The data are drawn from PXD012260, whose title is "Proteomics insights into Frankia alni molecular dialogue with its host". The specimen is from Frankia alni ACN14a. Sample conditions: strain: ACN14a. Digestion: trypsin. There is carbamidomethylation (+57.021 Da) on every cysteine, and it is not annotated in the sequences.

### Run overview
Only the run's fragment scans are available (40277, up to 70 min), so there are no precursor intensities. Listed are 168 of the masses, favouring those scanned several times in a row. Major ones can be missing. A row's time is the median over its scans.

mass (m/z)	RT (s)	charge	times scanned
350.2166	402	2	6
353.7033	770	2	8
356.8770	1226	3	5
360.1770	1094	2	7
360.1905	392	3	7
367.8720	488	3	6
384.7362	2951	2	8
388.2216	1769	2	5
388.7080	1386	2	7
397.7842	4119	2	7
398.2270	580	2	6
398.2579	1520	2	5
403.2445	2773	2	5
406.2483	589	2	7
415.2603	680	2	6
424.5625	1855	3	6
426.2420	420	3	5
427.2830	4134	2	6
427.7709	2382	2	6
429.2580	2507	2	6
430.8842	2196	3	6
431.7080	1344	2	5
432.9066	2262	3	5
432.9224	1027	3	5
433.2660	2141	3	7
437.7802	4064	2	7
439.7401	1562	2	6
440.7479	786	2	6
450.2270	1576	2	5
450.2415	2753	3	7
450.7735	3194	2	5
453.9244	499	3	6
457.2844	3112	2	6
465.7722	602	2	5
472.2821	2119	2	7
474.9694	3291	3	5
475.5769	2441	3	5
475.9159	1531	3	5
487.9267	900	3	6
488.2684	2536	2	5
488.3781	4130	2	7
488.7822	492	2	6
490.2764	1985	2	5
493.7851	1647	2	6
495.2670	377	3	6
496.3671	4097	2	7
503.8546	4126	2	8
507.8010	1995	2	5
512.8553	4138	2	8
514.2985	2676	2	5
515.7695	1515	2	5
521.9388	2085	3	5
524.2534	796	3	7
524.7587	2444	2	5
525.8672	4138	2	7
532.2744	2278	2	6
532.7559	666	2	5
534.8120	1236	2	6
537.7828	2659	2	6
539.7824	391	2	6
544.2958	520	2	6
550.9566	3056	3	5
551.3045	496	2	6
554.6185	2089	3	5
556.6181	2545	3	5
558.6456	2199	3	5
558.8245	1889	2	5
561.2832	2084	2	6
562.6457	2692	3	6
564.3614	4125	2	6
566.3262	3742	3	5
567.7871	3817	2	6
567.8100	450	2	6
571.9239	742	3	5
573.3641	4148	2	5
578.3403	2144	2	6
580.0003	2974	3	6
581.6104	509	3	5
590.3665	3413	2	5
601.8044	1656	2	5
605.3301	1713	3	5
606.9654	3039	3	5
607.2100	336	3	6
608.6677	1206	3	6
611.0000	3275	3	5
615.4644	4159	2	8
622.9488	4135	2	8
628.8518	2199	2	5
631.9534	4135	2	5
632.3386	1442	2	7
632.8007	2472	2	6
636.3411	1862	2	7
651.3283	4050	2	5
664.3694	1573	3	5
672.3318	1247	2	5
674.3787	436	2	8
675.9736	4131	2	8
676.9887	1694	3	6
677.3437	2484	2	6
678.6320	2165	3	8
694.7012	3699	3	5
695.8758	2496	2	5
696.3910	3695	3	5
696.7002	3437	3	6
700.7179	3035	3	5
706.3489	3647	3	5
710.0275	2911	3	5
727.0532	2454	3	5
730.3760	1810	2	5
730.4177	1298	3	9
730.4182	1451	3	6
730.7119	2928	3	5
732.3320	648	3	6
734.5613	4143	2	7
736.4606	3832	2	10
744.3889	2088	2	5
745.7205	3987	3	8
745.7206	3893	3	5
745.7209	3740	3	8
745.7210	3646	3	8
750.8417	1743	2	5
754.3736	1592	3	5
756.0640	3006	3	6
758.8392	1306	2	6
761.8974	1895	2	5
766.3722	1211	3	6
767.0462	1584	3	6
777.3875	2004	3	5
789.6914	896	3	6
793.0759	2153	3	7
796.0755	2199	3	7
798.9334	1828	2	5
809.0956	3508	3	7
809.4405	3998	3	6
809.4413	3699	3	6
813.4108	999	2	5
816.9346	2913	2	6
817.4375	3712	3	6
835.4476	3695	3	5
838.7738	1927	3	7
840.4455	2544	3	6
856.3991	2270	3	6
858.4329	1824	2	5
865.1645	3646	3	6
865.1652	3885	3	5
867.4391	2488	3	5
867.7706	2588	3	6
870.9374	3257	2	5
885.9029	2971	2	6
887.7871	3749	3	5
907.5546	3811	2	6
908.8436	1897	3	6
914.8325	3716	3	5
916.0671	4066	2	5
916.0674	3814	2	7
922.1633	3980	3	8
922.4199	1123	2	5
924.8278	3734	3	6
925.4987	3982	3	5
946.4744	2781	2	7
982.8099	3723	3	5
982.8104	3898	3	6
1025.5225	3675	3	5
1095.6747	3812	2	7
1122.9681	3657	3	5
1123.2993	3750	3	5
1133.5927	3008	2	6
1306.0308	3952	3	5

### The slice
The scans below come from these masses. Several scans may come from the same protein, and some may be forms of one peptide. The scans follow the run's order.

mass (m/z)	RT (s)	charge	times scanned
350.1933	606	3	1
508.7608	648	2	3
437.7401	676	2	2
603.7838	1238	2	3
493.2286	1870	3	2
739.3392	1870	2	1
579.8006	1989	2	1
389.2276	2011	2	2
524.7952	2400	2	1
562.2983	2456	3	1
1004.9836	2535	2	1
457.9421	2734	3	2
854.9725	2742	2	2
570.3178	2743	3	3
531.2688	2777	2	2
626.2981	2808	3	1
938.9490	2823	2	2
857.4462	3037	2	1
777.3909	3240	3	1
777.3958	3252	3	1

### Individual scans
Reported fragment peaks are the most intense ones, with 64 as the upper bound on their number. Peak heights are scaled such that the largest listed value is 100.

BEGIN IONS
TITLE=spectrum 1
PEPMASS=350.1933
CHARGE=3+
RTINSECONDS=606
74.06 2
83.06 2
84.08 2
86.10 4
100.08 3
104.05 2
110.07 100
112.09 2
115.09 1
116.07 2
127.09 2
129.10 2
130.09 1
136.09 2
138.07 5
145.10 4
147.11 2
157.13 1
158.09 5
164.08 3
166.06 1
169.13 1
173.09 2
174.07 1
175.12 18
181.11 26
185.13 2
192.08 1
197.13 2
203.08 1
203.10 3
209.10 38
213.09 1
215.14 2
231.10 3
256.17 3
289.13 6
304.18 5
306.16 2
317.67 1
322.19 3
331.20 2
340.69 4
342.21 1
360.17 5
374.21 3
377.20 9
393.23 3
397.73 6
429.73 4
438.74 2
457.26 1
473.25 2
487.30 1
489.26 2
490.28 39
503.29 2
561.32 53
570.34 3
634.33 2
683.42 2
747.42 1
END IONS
Call: HAPRVPDTR (moderate)
Peaks accounted for: Imm-T 74.06, Imm-H 110.07, Imm-R-17 112.09, y(1)-17 158.09, int. VP-28 169.13, y(1) 175.12, a(2) 181.11, int. VP 197.13, b(2) 209.10, int. PD 213.09, b(3) 306.16, b(5) 561.32
Another precursor seems to contribute: ATEIM(+15.99)RPSK, 3+, precursor 350.19. Ions: y(1) 147.11, b(2) 173.09, y(3) 331.20, y(4) 487.30, y(5) 634.33, y(6) 747.42

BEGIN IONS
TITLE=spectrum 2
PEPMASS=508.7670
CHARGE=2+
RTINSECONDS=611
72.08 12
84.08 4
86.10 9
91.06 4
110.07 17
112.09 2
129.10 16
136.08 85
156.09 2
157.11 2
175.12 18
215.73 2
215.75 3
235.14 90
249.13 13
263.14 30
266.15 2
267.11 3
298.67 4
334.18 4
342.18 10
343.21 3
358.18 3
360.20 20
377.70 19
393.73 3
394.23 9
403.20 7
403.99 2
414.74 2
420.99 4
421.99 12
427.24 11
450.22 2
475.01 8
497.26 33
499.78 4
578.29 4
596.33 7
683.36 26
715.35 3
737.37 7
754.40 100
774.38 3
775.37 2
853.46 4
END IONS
Call: YVASVHGQR (very high)
Peaks accounted for: Imm-V 72.08, Imm-H 110.07, Imm-R-17 112.09, Imm-Y 136.08, y(1)-18 157.11, y(1) 175.12, a(2) 235.14, y(4)^2 249.13, b(2) 263.14, y(5)^2 298.67, b(3) 334.18, y(6)^2 342.18, y(3) 360.20, y(7)^2 377.70, b(4)-18 403.20, y(8)^2 427.24, y(4) 497.26, y(5) 596.33, y(6) 683.36, y(7)-17 737.37, y(7) 754.40, y(8) 853.46

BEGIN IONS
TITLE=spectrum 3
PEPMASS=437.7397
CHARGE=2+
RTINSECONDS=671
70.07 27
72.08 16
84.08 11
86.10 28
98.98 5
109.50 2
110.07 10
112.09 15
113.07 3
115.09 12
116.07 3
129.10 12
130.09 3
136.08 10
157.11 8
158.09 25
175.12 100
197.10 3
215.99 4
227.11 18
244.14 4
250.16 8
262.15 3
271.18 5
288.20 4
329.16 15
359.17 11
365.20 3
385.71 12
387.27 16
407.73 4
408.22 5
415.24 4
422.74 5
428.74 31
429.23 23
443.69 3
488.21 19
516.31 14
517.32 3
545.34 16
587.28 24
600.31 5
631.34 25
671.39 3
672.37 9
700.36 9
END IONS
Call: SRDEVLR (very high)
Peaks accounted for: Imm-V 72.08, Imm-L/I 86.10, Imm-R-17 112.09, y(1)-18 157.11, y(1)-17 158.09, y(1) 175.12, b(2)-17 227.11, b(2) 244.14, y(2)-17 271.18, y(2) 288.20, b(3) 359.17, y(6)-17^2 385.71, y(3) 387.27, prec-18^2 428.74, prec-17^2 429.23, b(4) 488.21, y(4) 516.31, b(5) 587.28, y(5) 631.34, a(6) 672.37, b(6) 700.36

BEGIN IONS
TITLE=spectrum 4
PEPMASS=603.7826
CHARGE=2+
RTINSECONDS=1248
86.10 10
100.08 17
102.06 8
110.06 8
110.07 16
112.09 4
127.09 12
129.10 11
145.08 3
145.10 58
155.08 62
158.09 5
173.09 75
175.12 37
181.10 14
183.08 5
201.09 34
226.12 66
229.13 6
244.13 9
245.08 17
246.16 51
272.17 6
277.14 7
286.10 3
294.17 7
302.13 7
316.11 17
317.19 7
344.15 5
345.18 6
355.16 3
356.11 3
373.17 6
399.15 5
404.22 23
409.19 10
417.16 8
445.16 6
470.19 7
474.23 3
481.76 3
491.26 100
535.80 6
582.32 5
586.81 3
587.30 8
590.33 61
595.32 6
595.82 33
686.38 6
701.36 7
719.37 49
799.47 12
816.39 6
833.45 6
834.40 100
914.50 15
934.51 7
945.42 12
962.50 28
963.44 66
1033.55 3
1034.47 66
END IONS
Call: ATAEDEVSSAAR (very high)
Peaks accounted for: Imm-E 102.06, Imm-R-17 112.09, a(2) 145.10, b(2)-18 155.08, y(1)-17 158.09, b(2) 173.09, y(1) 175.12, int. AE-18 183.08, int. AE 201.09, b(3)-18 226.12, y(2)-17 229.13, b(3) 244.13, int. ED 245.08, y(2) 246.16, int. TAE 302.13, int. AED 316.11, y(3) 317.19, int. DEV 344.15, a(4) 345.18, b(4)-18 355.16, b(4) 373.17, y(4) 404.22, int. TAED 417.16, int. AEDE 445.16, b(5)-18 470.19, y(5)-17 474.23, y(5) 491.26, y(6) 590.33, y(7)-18 701.36, y(7) 719.37, y(8)-18 816.39, y(8) 834.40, y(9)-18 945.42, y(9) 963.44, y(10) 1034.47
Another precursor seems to contribute: HRDLPTLEAR, 2+, precursor 604.33. Ions: b(2) 294.17, b(3) 409.19, y(6) 686.38, y(7) 799.47, y(8) 914.50, b(8) 962.50, b(9) 1033.55

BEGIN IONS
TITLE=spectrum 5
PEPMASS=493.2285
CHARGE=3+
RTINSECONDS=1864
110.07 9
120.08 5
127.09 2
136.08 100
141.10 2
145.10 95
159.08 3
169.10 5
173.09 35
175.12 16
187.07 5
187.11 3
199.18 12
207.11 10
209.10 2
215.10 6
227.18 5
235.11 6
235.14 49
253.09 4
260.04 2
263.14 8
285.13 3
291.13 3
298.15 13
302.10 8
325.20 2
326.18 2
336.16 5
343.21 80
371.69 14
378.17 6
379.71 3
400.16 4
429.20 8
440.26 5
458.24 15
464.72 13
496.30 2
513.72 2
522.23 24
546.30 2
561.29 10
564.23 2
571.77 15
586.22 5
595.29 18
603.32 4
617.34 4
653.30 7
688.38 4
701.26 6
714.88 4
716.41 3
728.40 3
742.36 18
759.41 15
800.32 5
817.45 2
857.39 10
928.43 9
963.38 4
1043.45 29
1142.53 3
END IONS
Call: TAYVDADFHDPAR (very high)
Peaks accounted for: Imm-H 110.07, Imm-F 120.08, Imm-Y 136.08, int. PA-28 141.10, a(2) 145.10, int. DA-28 159.08, int. PA 169.10, b(2) 173.09, y(1) 175.12, int. DA 187.07, int. VD-28 187.11, int. AY-28 207.11, int. VD 215.10, int. AY 235.11, int. YV-28 235.14, int. HD 253.09, int. YV 263.14, int. FH 285.13, y(5)^2 298.15, int. DAD 302.10, y(3)-18 325.20, y(3)-17 326.18, b(3) 336.16, y(3) 343.21, y(6)^2 371.69, int. YVD 378.17, int. DFH 400.16, y(7)^2 429.20, y(4) 458.24, y(8)^2 464.72, y(9)-17^2 513.72, y(9)^2 522.23, y(10)^2 571.77, y(5) 595.29, y(11)^2 653.30, y(6) 742.36, y(7) 857.39, y(8) 928.43, y(9) 1043.45, y(10) 1142.53
Another precursor seems to contribute: LLAAAINSGR, 2+, precursor 493.29. Ions: b(2) 227.18, y(5) 546.30, y(6) 617.34, y(7) 688.38, y(8) 759.41

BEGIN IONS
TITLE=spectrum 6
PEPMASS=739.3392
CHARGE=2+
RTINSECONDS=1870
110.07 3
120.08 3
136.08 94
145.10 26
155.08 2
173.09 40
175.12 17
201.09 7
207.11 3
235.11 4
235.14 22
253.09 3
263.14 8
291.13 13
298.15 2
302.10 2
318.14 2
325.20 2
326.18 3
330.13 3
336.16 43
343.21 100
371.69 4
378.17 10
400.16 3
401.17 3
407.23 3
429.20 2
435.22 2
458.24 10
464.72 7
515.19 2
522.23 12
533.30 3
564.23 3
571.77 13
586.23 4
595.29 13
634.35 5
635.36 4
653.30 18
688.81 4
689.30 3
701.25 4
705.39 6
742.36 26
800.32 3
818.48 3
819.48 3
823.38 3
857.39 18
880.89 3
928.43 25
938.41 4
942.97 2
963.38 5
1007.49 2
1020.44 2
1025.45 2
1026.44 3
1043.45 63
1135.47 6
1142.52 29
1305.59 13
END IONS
Same neutral mass as scan 5, in a different charge state and at about the same time. Shared peaks include scan 5's y(7)^2, y(8), y(8)^2, y(9), y(9)^2, y(10), y(10)^2 and y(11)^2.
Call: TAYVDADFHDPAR (very high)
Peaks accounted for: Imm-H 110.07, Imm-F 120.08, Imm-Y 136.08, a(2) 145.10, b(2)-18 155.08, b(2) 173.09, y(1) 175.12, int. AY-28 207.11, int. AY 235.11, int. YV-28 235.14, int. HD 253.09, int. YV 263.14, int. DAD 302.10, b(3)-18 318.14, y(3)-18 325.20, y(3)-17 326.18, b(3) 336.16, y(3) 343.21, y(6)^2 371.69, int. YVD 378.17, int. DFH 400.16, int. VDAD 401.17, a(4) 407.23, y(7)^2 429.20, b(4) 435.22, y(4) 458.24, y(8)^2 464.72, int. DFHD 515.19, y(9)^2 522.23, y(10)^2 571.77, y(5) 595.29, y(11)^2 653.30, y(12)^2 688.81, y(6) 742.36, y(7) 857.39, y(8) 928.43, b(9) 1020.44, y(9)-18 1025.45, y(9)-17 1026.44, y(9) 1043.45, b(10) 1135.47, y(10) 1142.52, y(11) 1305.59
Another precursor seems to contribute: AEEYGSHDKTFEIATTGTVR, 3+, precursor 738.02. Ions: b(2) 201.09, b(3) 330.13, y(5) 533.30, y(6) 634.35, y(7) 705.39, y(8) 818.48

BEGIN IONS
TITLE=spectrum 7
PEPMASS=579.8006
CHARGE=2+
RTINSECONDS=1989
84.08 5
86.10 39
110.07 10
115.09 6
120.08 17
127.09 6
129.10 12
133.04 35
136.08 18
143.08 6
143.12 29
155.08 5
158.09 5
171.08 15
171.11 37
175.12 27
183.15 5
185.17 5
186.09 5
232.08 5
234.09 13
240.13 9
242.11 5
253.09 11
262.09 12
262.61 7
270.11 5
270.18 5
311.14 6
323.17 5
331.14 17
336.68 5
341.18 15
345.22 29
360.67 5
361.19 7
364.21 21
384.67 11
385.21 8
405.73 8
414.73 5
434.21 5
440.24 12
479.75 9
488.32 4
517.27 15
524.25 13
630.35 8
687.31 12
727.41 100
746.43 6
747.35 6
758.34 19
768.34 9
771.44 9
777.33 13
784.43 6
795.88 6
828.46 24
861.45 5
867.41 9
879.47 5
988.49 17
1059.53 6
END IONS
Call: VACTPIGDGLR (very high)
Peaks accounted for: Imm-L/I 86.10, Imm-C(cam) 133.04, a(2) 143.12, y(1)-17 158.09, b(2) 171.11, y(1) 175.12, int. AC 232.08, int. CT-28 234.09, int. CT 262.09, b(3) 331.14, y(3) 345.22, y(7)^2 364.21, y(8)-18^2 405.73, y(8)^2 414.73, y(5) 517.27, y(6) 630.35, y(7) 727.41, y(8) 828.46, y(9) 988.49, y(10) 1059.53
Another precursor seems to contribute: FPHRDDVIAYYGER, 3+, precursor 579.95. Ions: y(3) 361.19, y(4) 524.25, y(5) 687.31, y(6) 758.34, b(6) 768.34, b(7) 867.41

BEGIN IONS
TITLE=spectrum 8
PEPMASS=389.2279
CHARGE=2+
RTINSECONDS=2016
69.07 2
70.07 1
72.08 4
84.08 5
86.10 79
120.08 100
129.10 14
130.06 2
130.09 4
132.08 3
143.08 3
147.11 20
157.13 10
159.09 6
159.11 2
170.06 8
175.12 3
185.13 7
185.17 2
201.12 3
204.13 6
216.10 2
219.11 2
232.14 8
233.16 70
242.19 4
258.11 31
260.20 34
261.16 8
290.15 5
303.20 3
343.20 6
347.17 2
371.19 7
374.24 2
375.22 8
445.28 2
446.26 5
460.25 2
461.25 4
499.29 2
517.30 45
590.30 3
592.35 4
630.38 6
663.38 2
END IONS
Call: FIAADLK (very high)
Peaks accounted for: Imm-K-17 84.08, Imm-L/I 86.10, Imm-F 120.08, y(1)-18 129.10, y(1)-17 130.09, int. AA 143.08, y(1) 147.11, a(2) 233.16, y(2)-18 242.19, int. AAD 258.11, y(2) 260.20, b(2) 261.16, int. IAAD 371.19, y(3) 375.22, y(4) 446.26, y(5)-18 499.29, y(5) 517.30, y(6) 630.38
Another precursor seems to contribute: IAFAAVGK, 2+, precursor 388.74. Ions: b(2) 185.13, y(2) 204.13, y(3) 303.20, y(4) 374.24, y(5) 445.28, y(6) 592.35, y(7) 663.38

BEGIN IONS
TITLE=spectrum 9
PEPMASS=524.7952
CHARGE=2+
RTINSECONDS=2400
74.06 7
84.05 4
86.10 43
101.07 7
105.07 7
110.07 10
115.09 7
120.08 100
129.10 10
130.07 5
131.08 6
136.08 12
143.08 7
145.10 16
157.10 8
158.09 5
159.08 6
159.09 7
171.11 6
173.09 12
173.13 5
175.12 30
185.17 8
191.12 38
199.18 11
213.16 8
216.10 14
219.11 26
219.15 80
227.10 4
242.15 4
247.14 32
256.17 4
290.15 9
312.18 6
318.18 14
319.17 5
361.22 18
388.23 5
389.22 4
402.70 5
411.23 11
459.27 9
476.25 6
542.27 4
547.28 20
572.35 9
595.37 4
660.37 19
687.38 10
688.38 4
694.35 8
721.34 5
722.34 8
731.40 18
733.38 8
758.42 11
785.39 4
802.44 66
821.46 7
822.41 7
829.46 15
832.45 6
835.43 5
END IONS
Call: FVAALADSVR (very high)
Peaks accounted for: Imm-L/I 86.10, int. AA-28 115.09, Imm-F 120.08, int. AA 143.08, y(1)-17 158.09, int. VA 171.11, y(1) 175.12, a(2) 219.15, int. VAA 242.15, b(2) 247.14, int. AAL 256.17, b(3) 318.18, y(3) 361.22, b(4) 389.22, y(4) 476.25, y(5) 547.28, y(6) 660.37, y(7) 731.40, y(8) 802.44

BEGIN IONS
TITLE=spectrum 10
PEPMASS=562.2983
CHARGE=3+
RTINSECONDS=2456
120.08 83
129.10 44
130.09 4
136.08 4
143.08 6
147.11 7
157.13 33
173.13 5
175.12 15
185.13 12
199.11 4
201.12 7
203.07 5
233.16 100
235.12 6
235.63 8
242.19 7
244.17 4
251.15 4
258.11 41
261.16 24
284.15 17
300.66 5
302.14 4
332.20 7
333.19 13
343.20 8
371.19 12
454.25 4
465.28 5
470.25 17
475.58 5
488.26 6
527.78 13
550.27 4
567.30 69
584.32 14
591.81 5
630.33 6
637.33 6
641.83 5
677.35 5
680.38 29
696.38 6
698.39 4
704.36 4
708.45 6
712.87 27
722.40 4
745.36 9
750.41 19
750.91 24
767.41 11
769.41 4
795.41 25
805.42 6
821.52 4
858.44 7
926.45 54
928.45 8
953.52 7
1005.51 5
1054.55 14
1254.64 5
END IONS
Call: FIAADLKMDIPHSAR (very high)
Peaks accounted for: Imm-F 120.08, int. AA 143.08, int. IA-28 157.13, y(1) 175.12, int. IA 185.13, a(2) 233.16, int. PH 235.12, y(4)^2 235.63, int. LK 242.19, int. AAD 258.11, b(2) 261.16, y(5)^2 284.15, b(3) 332.20, y(3) 333.19, int. IAAD 371.19, y(4) 470.25, y(13)^3 475.58, int. DLKM 488.26, y(9)^2 527.78, y(5)-17 550.27, y(5) 567.30, y(10)^2 584.32, y(11)^2 641.83, y(12)^2 677.35, y(6) 680.38, y(13)-17^2 704.36, y(13)^2 712.87, y(14)^2 769.41, y(7) 795.41, y(8) 926.45, b(9) 1005.51, y(9) 1054.55

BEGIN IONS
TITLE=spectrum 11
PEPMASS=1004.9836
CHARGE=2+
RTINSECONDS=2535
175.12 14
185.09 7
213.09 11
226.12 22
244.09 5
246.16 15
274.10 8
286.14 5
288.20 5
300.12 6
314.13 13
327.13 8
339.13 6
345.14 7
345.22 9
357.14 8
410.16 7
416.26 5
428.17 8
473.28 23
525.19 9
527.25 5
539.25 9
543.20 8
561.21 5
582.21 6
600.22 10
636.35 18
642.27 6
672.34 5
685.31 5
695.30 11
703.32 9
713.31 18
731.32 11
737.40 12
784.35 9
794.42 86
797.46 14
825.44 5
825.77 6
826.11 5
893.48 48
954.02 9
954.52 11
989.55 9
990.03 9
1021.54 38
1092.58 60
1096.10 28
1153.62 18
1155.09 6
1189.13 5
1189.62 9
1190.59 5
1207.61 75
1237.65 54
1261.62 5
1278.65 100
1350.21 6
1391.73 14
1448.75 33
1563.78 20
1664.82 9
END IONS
Call: ADGTTDGLADAQVGTYGAVAR (very high)
Peaks accounted for: y(1) 175.12, b(3) 244.09, y(2) 246.16, int. DGT 274.10, int. DGL 286.14, b(4)-18 327.13, b(4) 345.14, y(3) 345.22, y(4) 416.26, y(5) 473.28, b(6)-18 543.20, b(6) 561.21, b(7)-18 600.22, y(6) 636.35, a(8) 703.32, b(8)-18 713.31, b(8) 731.32, y(7) 737.40, b(9)-18 784.35, y(8) 794.42, y(9) 893.48, y(10) 1021.54, y(11) 1092.58, y(12) 1207.61, y(13)-17 1261.62, y(13) 1278.65, y(14) 1391.73, y(15) 1448.75, y(16) 1563.78, y(17) 1664.82

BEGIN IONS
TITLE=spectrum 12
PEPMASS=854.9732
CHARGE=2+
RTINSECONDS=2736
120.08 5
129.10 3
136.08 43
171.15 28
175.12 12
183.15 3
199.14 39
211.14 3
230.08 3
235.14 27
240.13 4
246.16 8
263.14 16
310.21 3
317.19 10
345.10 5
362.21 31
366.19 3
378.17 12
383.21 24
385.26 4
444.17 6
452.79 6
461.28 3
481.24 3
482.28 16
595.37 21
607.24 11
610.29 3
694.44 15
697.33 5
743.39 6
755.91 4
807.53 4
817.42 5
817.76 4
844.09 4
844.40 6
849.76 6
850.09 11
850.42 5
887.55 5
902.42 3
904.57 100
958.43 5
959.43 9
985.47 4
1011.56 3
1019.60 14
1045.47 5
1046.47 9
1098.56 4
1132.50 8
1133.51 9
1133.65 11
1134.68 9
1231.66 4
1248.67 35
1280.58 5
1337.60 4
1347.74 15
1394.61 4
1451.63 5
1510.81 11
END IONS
Call: VVYVDNDPIVLVHAR (very high)
Peaks accounted for: Imm-Y 136.08, a(2) 171.15, y(1) 175.12, int. PI-28 183.15, b(2) 199.14, int. PI 211.14, int. DN 230.08, int. VY-28 235.14, y(2) 246.16, int. VY 263.14, int. PIV 310.21, int. DND 345.10, b(3) 362.21, y(3)-17 366.19, int. YVD 378.17, y(3) 383.21, int. VDND 444.17, y(8)^2 452.79, b(4) 461.28, y(4) 482.28, y(5) 595.37, y(6) 694.44, y(13)^2 755.91, y(7) 807.53, y(8)-17 887.55, b(8) 902.42, y(8) 904.57, y(9) 1019.60, y(10) 1133.65, y(11) 1248.67, y(12) 1347.74, y(13) 1510.81
Another precursor seems to contribute: GSLGGGFSSGGFSGGSFSR, 2+, precursor 854.39. Ions: y(6) 610.29, y(7) 697.33, y(10) 958.43, y(11) 1045.47, y(12) 1132.50

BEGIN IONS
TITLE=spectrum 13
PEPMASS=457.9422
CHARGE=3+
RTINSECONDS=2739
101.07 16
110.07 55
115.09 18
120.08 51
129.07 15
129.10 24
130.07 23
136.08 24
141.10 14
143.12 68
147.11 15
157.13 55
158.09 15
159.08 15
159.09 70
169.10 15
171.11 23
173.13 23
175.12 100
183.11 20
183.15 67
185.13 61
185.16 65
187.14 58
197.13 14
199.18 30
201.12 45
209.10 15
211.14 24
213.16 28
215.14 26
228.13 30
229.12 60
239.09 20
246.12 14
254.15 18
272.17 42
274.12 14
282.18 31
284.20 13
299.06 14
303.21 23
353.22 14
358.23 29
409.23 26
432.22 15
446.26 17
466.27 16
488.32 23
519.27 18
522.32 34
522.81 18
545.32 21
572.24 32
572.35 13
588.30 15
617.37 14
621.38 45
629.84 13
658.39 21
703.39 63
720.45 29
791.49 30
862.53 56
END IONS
Call: LDAPIAAVVIHPR (very high)
Peaks accounted for: Imm-H 110.07, y(1)-17 158.09, y(1) 175.12, a(2) 201.12, b(2) 229.12, y(2) 272.17, int. API 282.18, int. APIA 353.22, y(10)^3 358.23, y(3) 409.23, y(4) 522.32, y(5) 621.38, y(6) 720.45, y(7) 791.49, y(8) 862.53

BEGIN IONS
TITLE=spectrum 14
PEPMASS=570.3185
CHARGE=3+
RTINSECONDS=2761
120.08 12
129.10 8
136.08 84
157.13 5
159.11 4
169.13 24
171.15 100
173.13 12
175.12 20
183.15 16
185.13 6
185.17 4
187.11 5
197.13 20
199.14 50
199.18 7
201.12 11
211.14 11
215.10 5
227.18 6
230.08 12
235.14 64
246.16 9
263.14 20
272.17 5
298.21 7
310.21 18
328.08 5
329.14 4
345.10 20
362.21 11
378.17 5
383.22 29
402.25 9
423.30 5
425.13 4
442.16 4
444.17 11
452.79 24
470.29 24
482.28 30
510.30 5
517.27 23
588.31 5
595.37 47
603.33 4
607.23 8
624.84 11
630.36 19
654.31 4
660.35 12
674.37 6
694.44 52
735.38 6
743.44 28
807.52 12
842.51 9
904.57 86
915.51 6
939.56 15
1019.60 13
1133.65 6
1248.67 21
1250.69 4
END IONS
The same neutral mass as scan 12, in a different charge state and at about the same time. Recurring here: that scan's y(5), y(6), y(7), y(8), y(8)^2, y(9), y(10) and y(11).
Call: VVYVDNDPIVLVHAR (very high)
Peaks accounted for: Imm-Y 136.08, a(2) 171.15, y(1) 175.12, int. PI-28 183.15, int. VD-28 187.11, b(2) 199.14, int. PI 211.14, int. VD 215.10, int. DN 230.08, int. VY-28 235.14, y(2) 246.16, int. VY 263.14, int. PIV 310.21, int. VDN 329.14, int. DND 345.10, b(3) 362.21, int. YVD 378.17, y(3) 383.22, int. PIVL 423.30, int. DNDP 442.16, int. VDND 444.17, y(8)^2 452.79, y(4) 482.28, y(9)^2 510.30, y(5) 595.37, y(11)^2 624.84, y(12)^2 674.37, y(6) 694.44, y(7) 807.52, y(8) 904.57, y(9) 1019.60, y(10) 1133.65, y(11) 1248.67

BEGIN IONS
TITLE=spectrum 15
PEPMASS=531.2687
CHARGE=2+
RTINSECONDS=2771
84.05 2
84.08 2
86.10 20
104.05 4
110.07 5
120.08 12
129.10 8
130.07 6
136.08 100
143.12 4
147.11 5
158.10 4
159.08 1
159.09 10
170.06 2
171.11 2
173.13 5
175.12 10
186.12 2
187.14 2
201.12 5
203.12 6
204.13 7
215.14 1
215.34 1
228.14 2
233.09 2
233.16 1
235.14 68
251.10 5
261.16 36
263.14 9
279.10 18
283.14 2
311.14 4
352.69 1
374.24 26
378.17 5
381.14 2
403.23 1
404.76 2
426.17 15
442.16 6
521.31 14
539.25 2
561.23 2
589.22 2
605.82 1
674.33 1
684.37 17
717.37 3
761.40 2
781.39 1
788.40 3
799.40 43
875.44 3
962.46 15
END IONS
Call: VYDYFLGGK (very high)
Peaks accounted for: Imm-K-17 84.08, Imm-L/I 86.10, Imm-F 120.08, y(1)-18 129.10, Imm-Y 136.08, int. LG-28 143.12, y(1) 147.11, int. LG 171.11, y(2)-18 186.12, y(2) 204.13, int. LGG 228.14, a(2) 235.14, int. YD-28 251.10, y(3) 261.16, b(2) 263.14, int. YD 279.10, int. YF-28 283.14, int. YF 311.14, y(4) 374.24, b(3) 378.17, int. DYF 426.17, int. YDY 442.16, y(5) 521.31, int. DYFL 539.25, y(6) 684.37, y(7)-18 781.39, y(7) 799.40, y(8) 962.46

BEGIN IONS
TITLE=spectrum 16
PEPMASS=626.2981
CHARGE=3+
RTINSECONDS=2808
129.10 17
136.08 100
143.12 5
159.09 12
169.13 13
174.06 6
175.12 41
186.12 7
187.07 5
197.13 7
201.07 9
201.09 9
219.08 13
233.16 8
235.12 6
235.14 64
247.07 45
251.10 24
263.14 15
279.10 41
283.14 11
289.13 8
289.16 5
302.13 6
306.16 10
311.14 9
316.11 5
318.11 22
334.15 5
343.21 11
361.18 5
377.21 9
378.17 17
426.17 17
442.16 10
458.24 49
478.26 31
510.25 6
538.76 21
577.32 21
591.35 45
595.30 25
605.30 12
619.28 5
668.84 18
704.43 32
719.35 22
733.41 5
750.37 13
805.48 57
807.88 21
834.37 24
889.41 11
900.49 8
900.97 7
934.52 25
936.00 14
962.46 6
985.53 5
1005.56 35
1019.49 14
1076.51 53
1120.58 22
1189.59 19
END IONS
Compared with scan 15, this peptide measures about 815.35 Da heavier. The peaks in common include that scan's b(2) and b(3). Moved by the same mass: that scan's y(1) to 962.46 (y(8) here), y(2) to 1019.49 (y(9) here), y(3) to 1076.51 (y(10) here), y(4) to 1189.59 (y(11) here).
Call: VYDYFLGGKDNFPADR (very high)
Peaks accounted for: Imm-Y 136.08, y(1) 175.12, int. GK 186.12, int. AD 187.07, a(2) 235.14, int. YD-28 251.10, b(2) 263.14, int. YD 279.10, int. YF-28 283.14, int. YF 311.14, y(3) 361.18, b(3) 378.17, int. DYF 426.17, int. YDY 442.16, y(4) 458.24, y(9)^2 510.25, y(10)^2 538.76, y(11)^2 595.30, y(5) 605.30, y(12)^2 668.84, y(6) 719.35, y(13)^2 750.37, y(14)^2 807.88, y(7) 834.37, y(15)^2 889.41, y(8) 962.46, y(9) 1019.49, y(10) 1076.51, y(11) 1189.59

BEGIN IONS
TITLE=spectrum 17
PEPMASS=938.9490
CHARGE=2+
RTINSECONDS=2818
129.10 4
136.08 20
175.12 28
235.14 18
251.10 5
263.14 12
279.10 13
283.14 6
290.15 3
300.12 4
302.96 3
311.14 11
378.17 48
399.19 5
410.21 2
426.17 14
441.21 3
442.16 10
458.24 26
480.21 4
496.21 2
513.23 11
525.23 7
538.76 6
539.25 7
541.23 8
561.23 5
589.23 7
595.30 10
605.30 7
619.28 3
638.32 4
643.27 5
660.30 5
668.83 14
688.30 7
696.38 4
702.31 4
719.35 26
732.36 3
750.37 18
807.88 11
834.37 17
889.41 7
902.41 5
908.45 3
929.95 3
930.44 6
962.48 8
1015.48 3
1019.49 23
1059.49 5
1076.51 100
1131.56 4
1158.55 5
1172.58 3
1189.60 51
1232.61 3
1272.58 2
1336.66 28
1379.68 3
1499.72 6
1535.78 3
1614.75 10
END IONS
The same neutral mass as scan 16, at another charge and at about the same time. Recurring here: scan 16's y(10), y(10)^2, y(11), y(11)^2, y(12)^2, y(13)^2, y(14)^2 and y(15)^2.
Call: VYDYFLGGKDNFPADR (very high)
Peaks accounted for: Imm-Y 136.08, y(1) 175.12, a(2) 235.14, int. YD-28 251.10, b(2) 263.14, int. YD 279.10, int. YF-28 283.14, y(2) 290.15, int. YF 311.14, b(3) 378.17, int. DYF 426.17, y(4)-17 441.21, int. YDY 442.16, y(4) 458.24, a(4) 513.23, y(10)^2 538.76, int. DYFL 539.25, b(4) 541.23, int. YDYF 589.23, y(11)^2 595.30, y(5) 605.30, a(5) 660.30, y(12)^2 668.83, b(5) 688.30, y(6) 719.35, y(13)^2 750.37, y(14)^2 807.88, y(7) 834.37, y(15)^2 889.41, prec-17^2 930.44, y(8) 962.48, y(9) 1019.49, y(10)-17 1059.49, y(10) 1076.51, b(10) 1158.55, y(11)-17 1172.58, y(11) 1189.60, b(11) 1272.58, y(12) 1336.66, y(13) 1499.72, y(14) 1614.75

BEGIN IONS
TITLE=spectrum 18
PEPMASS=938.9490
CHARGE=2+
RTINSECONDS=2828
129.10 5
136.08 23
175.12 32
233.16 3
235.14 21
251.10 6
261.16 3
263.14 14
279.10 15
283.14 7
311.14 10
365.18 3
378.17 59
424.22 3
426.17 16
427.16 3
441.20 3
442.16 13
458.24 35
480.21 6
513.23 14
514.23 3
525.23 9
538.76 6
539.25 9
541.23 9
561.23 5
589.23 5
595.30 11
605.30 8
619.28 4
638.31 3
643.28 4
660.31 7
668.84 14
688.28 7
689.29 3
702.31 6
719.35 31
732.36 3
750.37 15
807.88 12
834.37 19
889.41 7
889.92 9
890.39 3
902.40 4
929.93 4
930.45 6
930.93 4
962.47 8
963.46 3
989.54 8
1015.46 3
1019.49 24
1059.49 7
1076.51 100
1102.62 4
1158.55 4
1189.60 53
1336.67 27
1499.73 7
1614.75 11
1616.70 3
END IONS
Same precursor as scan 17 and at about the same time. Recurring here: that scan's y(11)^2, y(12), y(12)^2, y(13), y(13)^2, y(14), y(14)^2 and y(15)^2.
Call: VYDYFLGGKDNFPADR (very high)
Peaks accounted for: Imm-Y 136.08, y(1) 175.12, a(2) 235.14, int. YD-28 251.10, b(2) 263.14, int. YD 279.10, int. YF-28 283.14, int. YF 311.14, b(3) 378.17, int. DYF 426.17, int. YDY 442.16, y(4) 458.24, a(4) 513.23, y(10)^2 538.76, b(4) 541.23, int. YDYF 589.23, y(11)^2 595.30, y(5) 605.30, y(12)^2 668.84, y(6) 719.35, y(13)^2 750.37, y(14)^2 807.88, y(7) 834.37, y(15)^2 889.41, y(8) 962.47, y(9) 1019.49, y(10)-17 1059.49, y(10) 1076.51, b(10) 1158.55, y(11) 1189.60, y(12) 1336.67, y(13) 1499.73, y(14) 1614.75

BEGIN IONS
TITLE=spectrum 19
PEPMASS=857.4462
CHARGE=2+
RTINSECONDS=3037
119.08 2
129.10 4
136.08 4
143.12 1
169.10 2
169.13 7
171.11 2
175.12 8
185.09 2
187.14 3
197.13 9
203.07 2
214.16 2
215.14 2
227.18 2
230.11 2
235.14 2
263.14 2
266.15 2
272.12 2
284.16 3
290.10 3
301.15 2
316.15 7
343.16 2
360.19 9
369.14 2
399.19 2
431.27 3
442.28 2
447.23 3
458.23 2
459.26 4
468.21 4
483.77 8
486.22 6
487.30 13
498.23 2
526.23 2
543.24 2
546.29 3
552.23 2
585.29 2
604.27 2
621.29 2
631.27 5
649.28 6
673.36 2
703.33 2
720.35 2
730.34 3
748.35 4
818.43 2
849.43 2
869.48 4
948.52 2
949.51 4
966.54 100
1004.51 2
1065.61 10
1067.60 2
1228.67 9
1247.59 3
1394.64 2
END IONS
Call: SDSPVYVPPVADAGLAR (very high)
Peaks accounted for: Imm-Y 136.08, int. VA-28 143.12, int. PV-28 169.13, int. VA 171.11, y(1) 175.12, int. SP 185.09, int. PV 197.13, b(2) 203.07, int. VY-28 235.14, int. VY 263.14, int. SPV-18 266.15, int. SPV 284.16, b(3) 290.10, int. PVY 360.19, b(4)-18 369.14, int. DSPV 399.19, int. SPVY 447.23, a(5) 458.23, int. PVYV 459.26, b(5)-18 468.21, y(10)^2 483.77, b(5) 486.22, y(5) 487.30, a(6) 621.29, b(6)-18 631.27, b(6) 649.28, y(7) 673.36, a(7) 720.35, b(7)-18 730.34, b(7) 748.35, y(9) 869.48, y(10)-18 948.52, y(10)-17 949.51, y(10) 966.54, y(11) 1065.61, y(12) 1228.67

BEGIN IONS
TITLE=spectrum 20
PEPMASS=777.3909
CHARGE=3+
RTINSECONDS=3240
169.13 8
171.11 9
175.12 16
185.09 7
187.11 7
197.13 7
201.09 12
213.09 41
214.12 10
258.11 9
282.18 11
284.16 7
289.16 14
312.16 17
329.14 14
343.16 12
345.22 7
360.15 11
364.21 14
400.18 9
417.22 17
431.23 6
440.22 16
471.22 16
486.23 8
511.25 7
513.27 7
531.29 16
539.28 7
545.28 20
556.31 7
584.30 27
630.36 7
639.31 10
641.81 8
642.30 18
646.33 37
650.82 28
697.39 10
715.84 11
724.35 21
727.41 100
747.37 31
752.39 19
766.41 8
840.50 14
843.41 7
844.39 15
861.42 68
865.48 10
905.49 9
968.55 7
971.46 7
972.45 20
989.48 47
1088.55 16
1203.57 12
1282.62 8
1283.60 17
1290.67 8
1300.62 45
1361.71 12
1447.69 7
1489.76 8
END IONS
Call: AAAEQIISVFPDVQNTTQQNR (high)
Peaks accounted for: y(1) 175.12, int. PD-28 185.09, int. SV 187.11, int. AE 201.09, int. PD 213.09, b(3) 214.12, int. EQ 258.11, y(2) 289.16, int. PDV 312.16, int. AEQ 329.14, b(4) 343.16, int. AAEQ 400.18, y(3) 417.22, int. SVFP 431.23, int. PDVQ 440.22, b(5) 471.22, y(8)-18^2 486.23, y(4) 545.28, b(6) 584.30, y(11)-18^2 641.81, y(11)-17^2 642.30, y(5) 646.33, y(11)^2 650.82, b(7) 697.39, y(12)-17^2 715.84, y(12)^2 724.35, y(6) 747.37, b(8)-18 766.41, y(7)-18 843.41, y(7)-17 844.39, y(7) 861.42, b(9)-18 865.48, y(8)-18 971.46, y(8)-17 972.45, y(8) 989.48, y(9) 1088.55, y(10) 1203.57, y(11)-18 1282.62, y(11)-17 1283.60, y(11) 1300.62, y(12) 1447.69
Another precursor seems to contribute: AVIGVVHIVDDDGAQLPVGEIGR, 3+, precursor 777.09. Ions: b(2) 171.11, y(3) 345.22, y(5) 531.29, y(6) 630.36, y(7) 727.41, y(8) 840.50, y(9) 968.55, b(13) 1290.67, b(14) 1361.71, b(15) 1489.76

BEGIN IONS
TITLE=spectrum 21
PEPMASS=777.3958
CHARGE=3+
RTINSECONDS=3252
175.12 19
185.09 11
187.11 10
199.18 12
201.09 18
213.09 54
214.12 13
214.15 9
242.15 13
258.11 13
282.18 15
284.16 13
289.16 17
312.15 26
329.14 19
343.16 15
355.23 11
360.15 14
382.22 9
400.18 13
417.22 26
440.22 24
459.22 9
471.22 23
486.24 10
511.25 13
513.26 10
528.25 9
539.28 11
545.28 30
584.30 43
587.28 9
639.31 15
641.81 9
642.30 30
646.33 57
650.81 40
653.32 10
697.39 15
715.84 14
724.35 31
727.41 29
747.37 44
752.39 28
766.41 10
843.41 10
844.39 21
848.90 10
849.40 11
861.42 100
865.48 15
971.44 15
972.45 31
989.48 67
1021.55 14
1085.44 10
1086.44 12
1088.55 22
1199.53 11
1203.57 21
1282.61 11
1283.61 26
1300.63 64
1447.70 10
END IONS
Same precursor as scan 20 and at about the same time. Shared peaks include scan 20's y(7), y(8), y(9), y(10), y(11), y(11)^2, y(12) and y(12)^2.
Call: AAAEQIISVFPDVQNTTQQNR (very high)
Peaks accounted for: y(1) 175.12, int. PD-28 185.09, int. SV 187.11, int. AE 201.09, int. PD 213.09, b(3) 214.12, int. QI-28 214.15, int. QI 242.15, int. EQ 258.11, y(2) 289.16, int. PDV 312.15, int. AEQ 329.14, b(4) 343.16, int. QII 355.23, int. FPD 360.15, int. AAEQ 400.18, y(3) 417.22, int. PDVQ 440.22, int. VFPD 459.22, b(5) 471.22, y(8)-18^2 486.24, y(4)-17 528.25, y(4) 545.28, b(6) 584.30, y(11)-18^2 641.81, y(11)-17^2 642.30, y(5) 646.33, y(11)^2 650.81, b(7) 697.39, y(12)-17^2 715.84, y(12)^2 724.35, y(6) 747.37, b(8)-18 766.41, y(7)-18 843.41, y(7)-17 844.39, y(7) 861.42, b(9)-18 865.48, y(8)-17 972.45, y(8) 989.48, y(9) 1088.55, y(10) 1203.57, y(11)-18 1282.61, y(11)-17 1283.61, y(11) 1300.63, y(12) 1447.70

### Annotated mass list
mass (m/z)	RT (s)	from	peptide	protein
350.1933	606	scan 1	HAPRVPDTR (uncertain)	DUF4139 domain-containing protein (Q0RSY4), if the peptide is right
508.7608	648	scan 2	YVASVHGQR	D-amino acid dehydrogenase small subunit (Q0RE25)
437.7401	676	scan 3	SRDEVLR	Methyltransferase (Q0RIJ1)
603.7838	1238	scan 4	ATAEDEVSSAAR	Methyltransferase (Q0RIJ1)
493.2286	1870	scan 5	TAYVDADFHDPAR	Methyltransferase (Q0RIJ1)
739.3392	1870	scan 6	TAYVDADFHDPAR	Methyltransferase (Q0RIJ1)
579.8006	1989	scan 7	VACTPIGDGLR	D-amino acid dehydrogenase small subunit (Q0RE25)
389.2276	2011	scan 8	FIAADLK	Methyltransferase (Q0RIJ1)
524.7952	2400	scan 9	FVAALADSVR	D-amino acid dehydrogenase small subunit (Q0RE25)
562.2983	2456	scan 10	FIAADLKMDIPHSAR	Methyltransferase (Q0RIJ1)
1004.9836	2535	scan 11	ADGTTDGLADAQVGTYGAVAR	Methyltransferase (Q0RIJ1)
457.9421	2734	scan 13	LDAPIAAVVIHPR	DUF4139 domain-containing protein (Q0RSY4)
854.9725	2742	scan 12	VVYVDNDPIVLVHAR	Methyltransferase (Q0RIJ1)
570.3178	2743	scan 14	VVYVDNDPIVLVHAR	Methyltransferase (Q0RIJ1)
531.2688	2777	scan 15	VYDYFLGGK	Methyltransferase (Q0RIJ1)
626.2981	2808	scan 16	VYDYFLGGKDNFPADR	Methyltransferase (Q0RIJ1)
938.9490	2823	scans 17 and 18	VYDYFLGGKDNFPADR	Methyltransferase (Q0RIJ1)
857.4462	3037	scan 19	SDSPVYVPPVADAGLAR	D-amino acid dehydrogenase small subunit (Q0RE25)
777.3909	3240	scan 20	AAAEQIISVFPDVQNTTQQNR	Methyltransferase (Q0RIJ1)
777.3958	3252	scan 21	AAAEQIISVFPDVQNTTQQNR	Methyltransferase (Q0RIJ1)

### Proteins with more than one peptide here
- Scans 2, 7, 9 and 19: 4 peptides of D-amino acid dehydrogenase small subunit (FRAAL5656, Q0RE25). These scans cover residues 89-105, 205-213, 220-229 and 314-324 of its 429 residues.
- Scans 3, 4, 5, 6, 8, 10, 11, 12, 14, 15, 16, 17, 18, 20 and 21: 10 peptides of Methyltransferase (FRAAL4035, Q0RIJ1). These scans cover residues 2-13, 21-72, 117-131, 142-154, 237-243 and 263-283 of its 285 residues.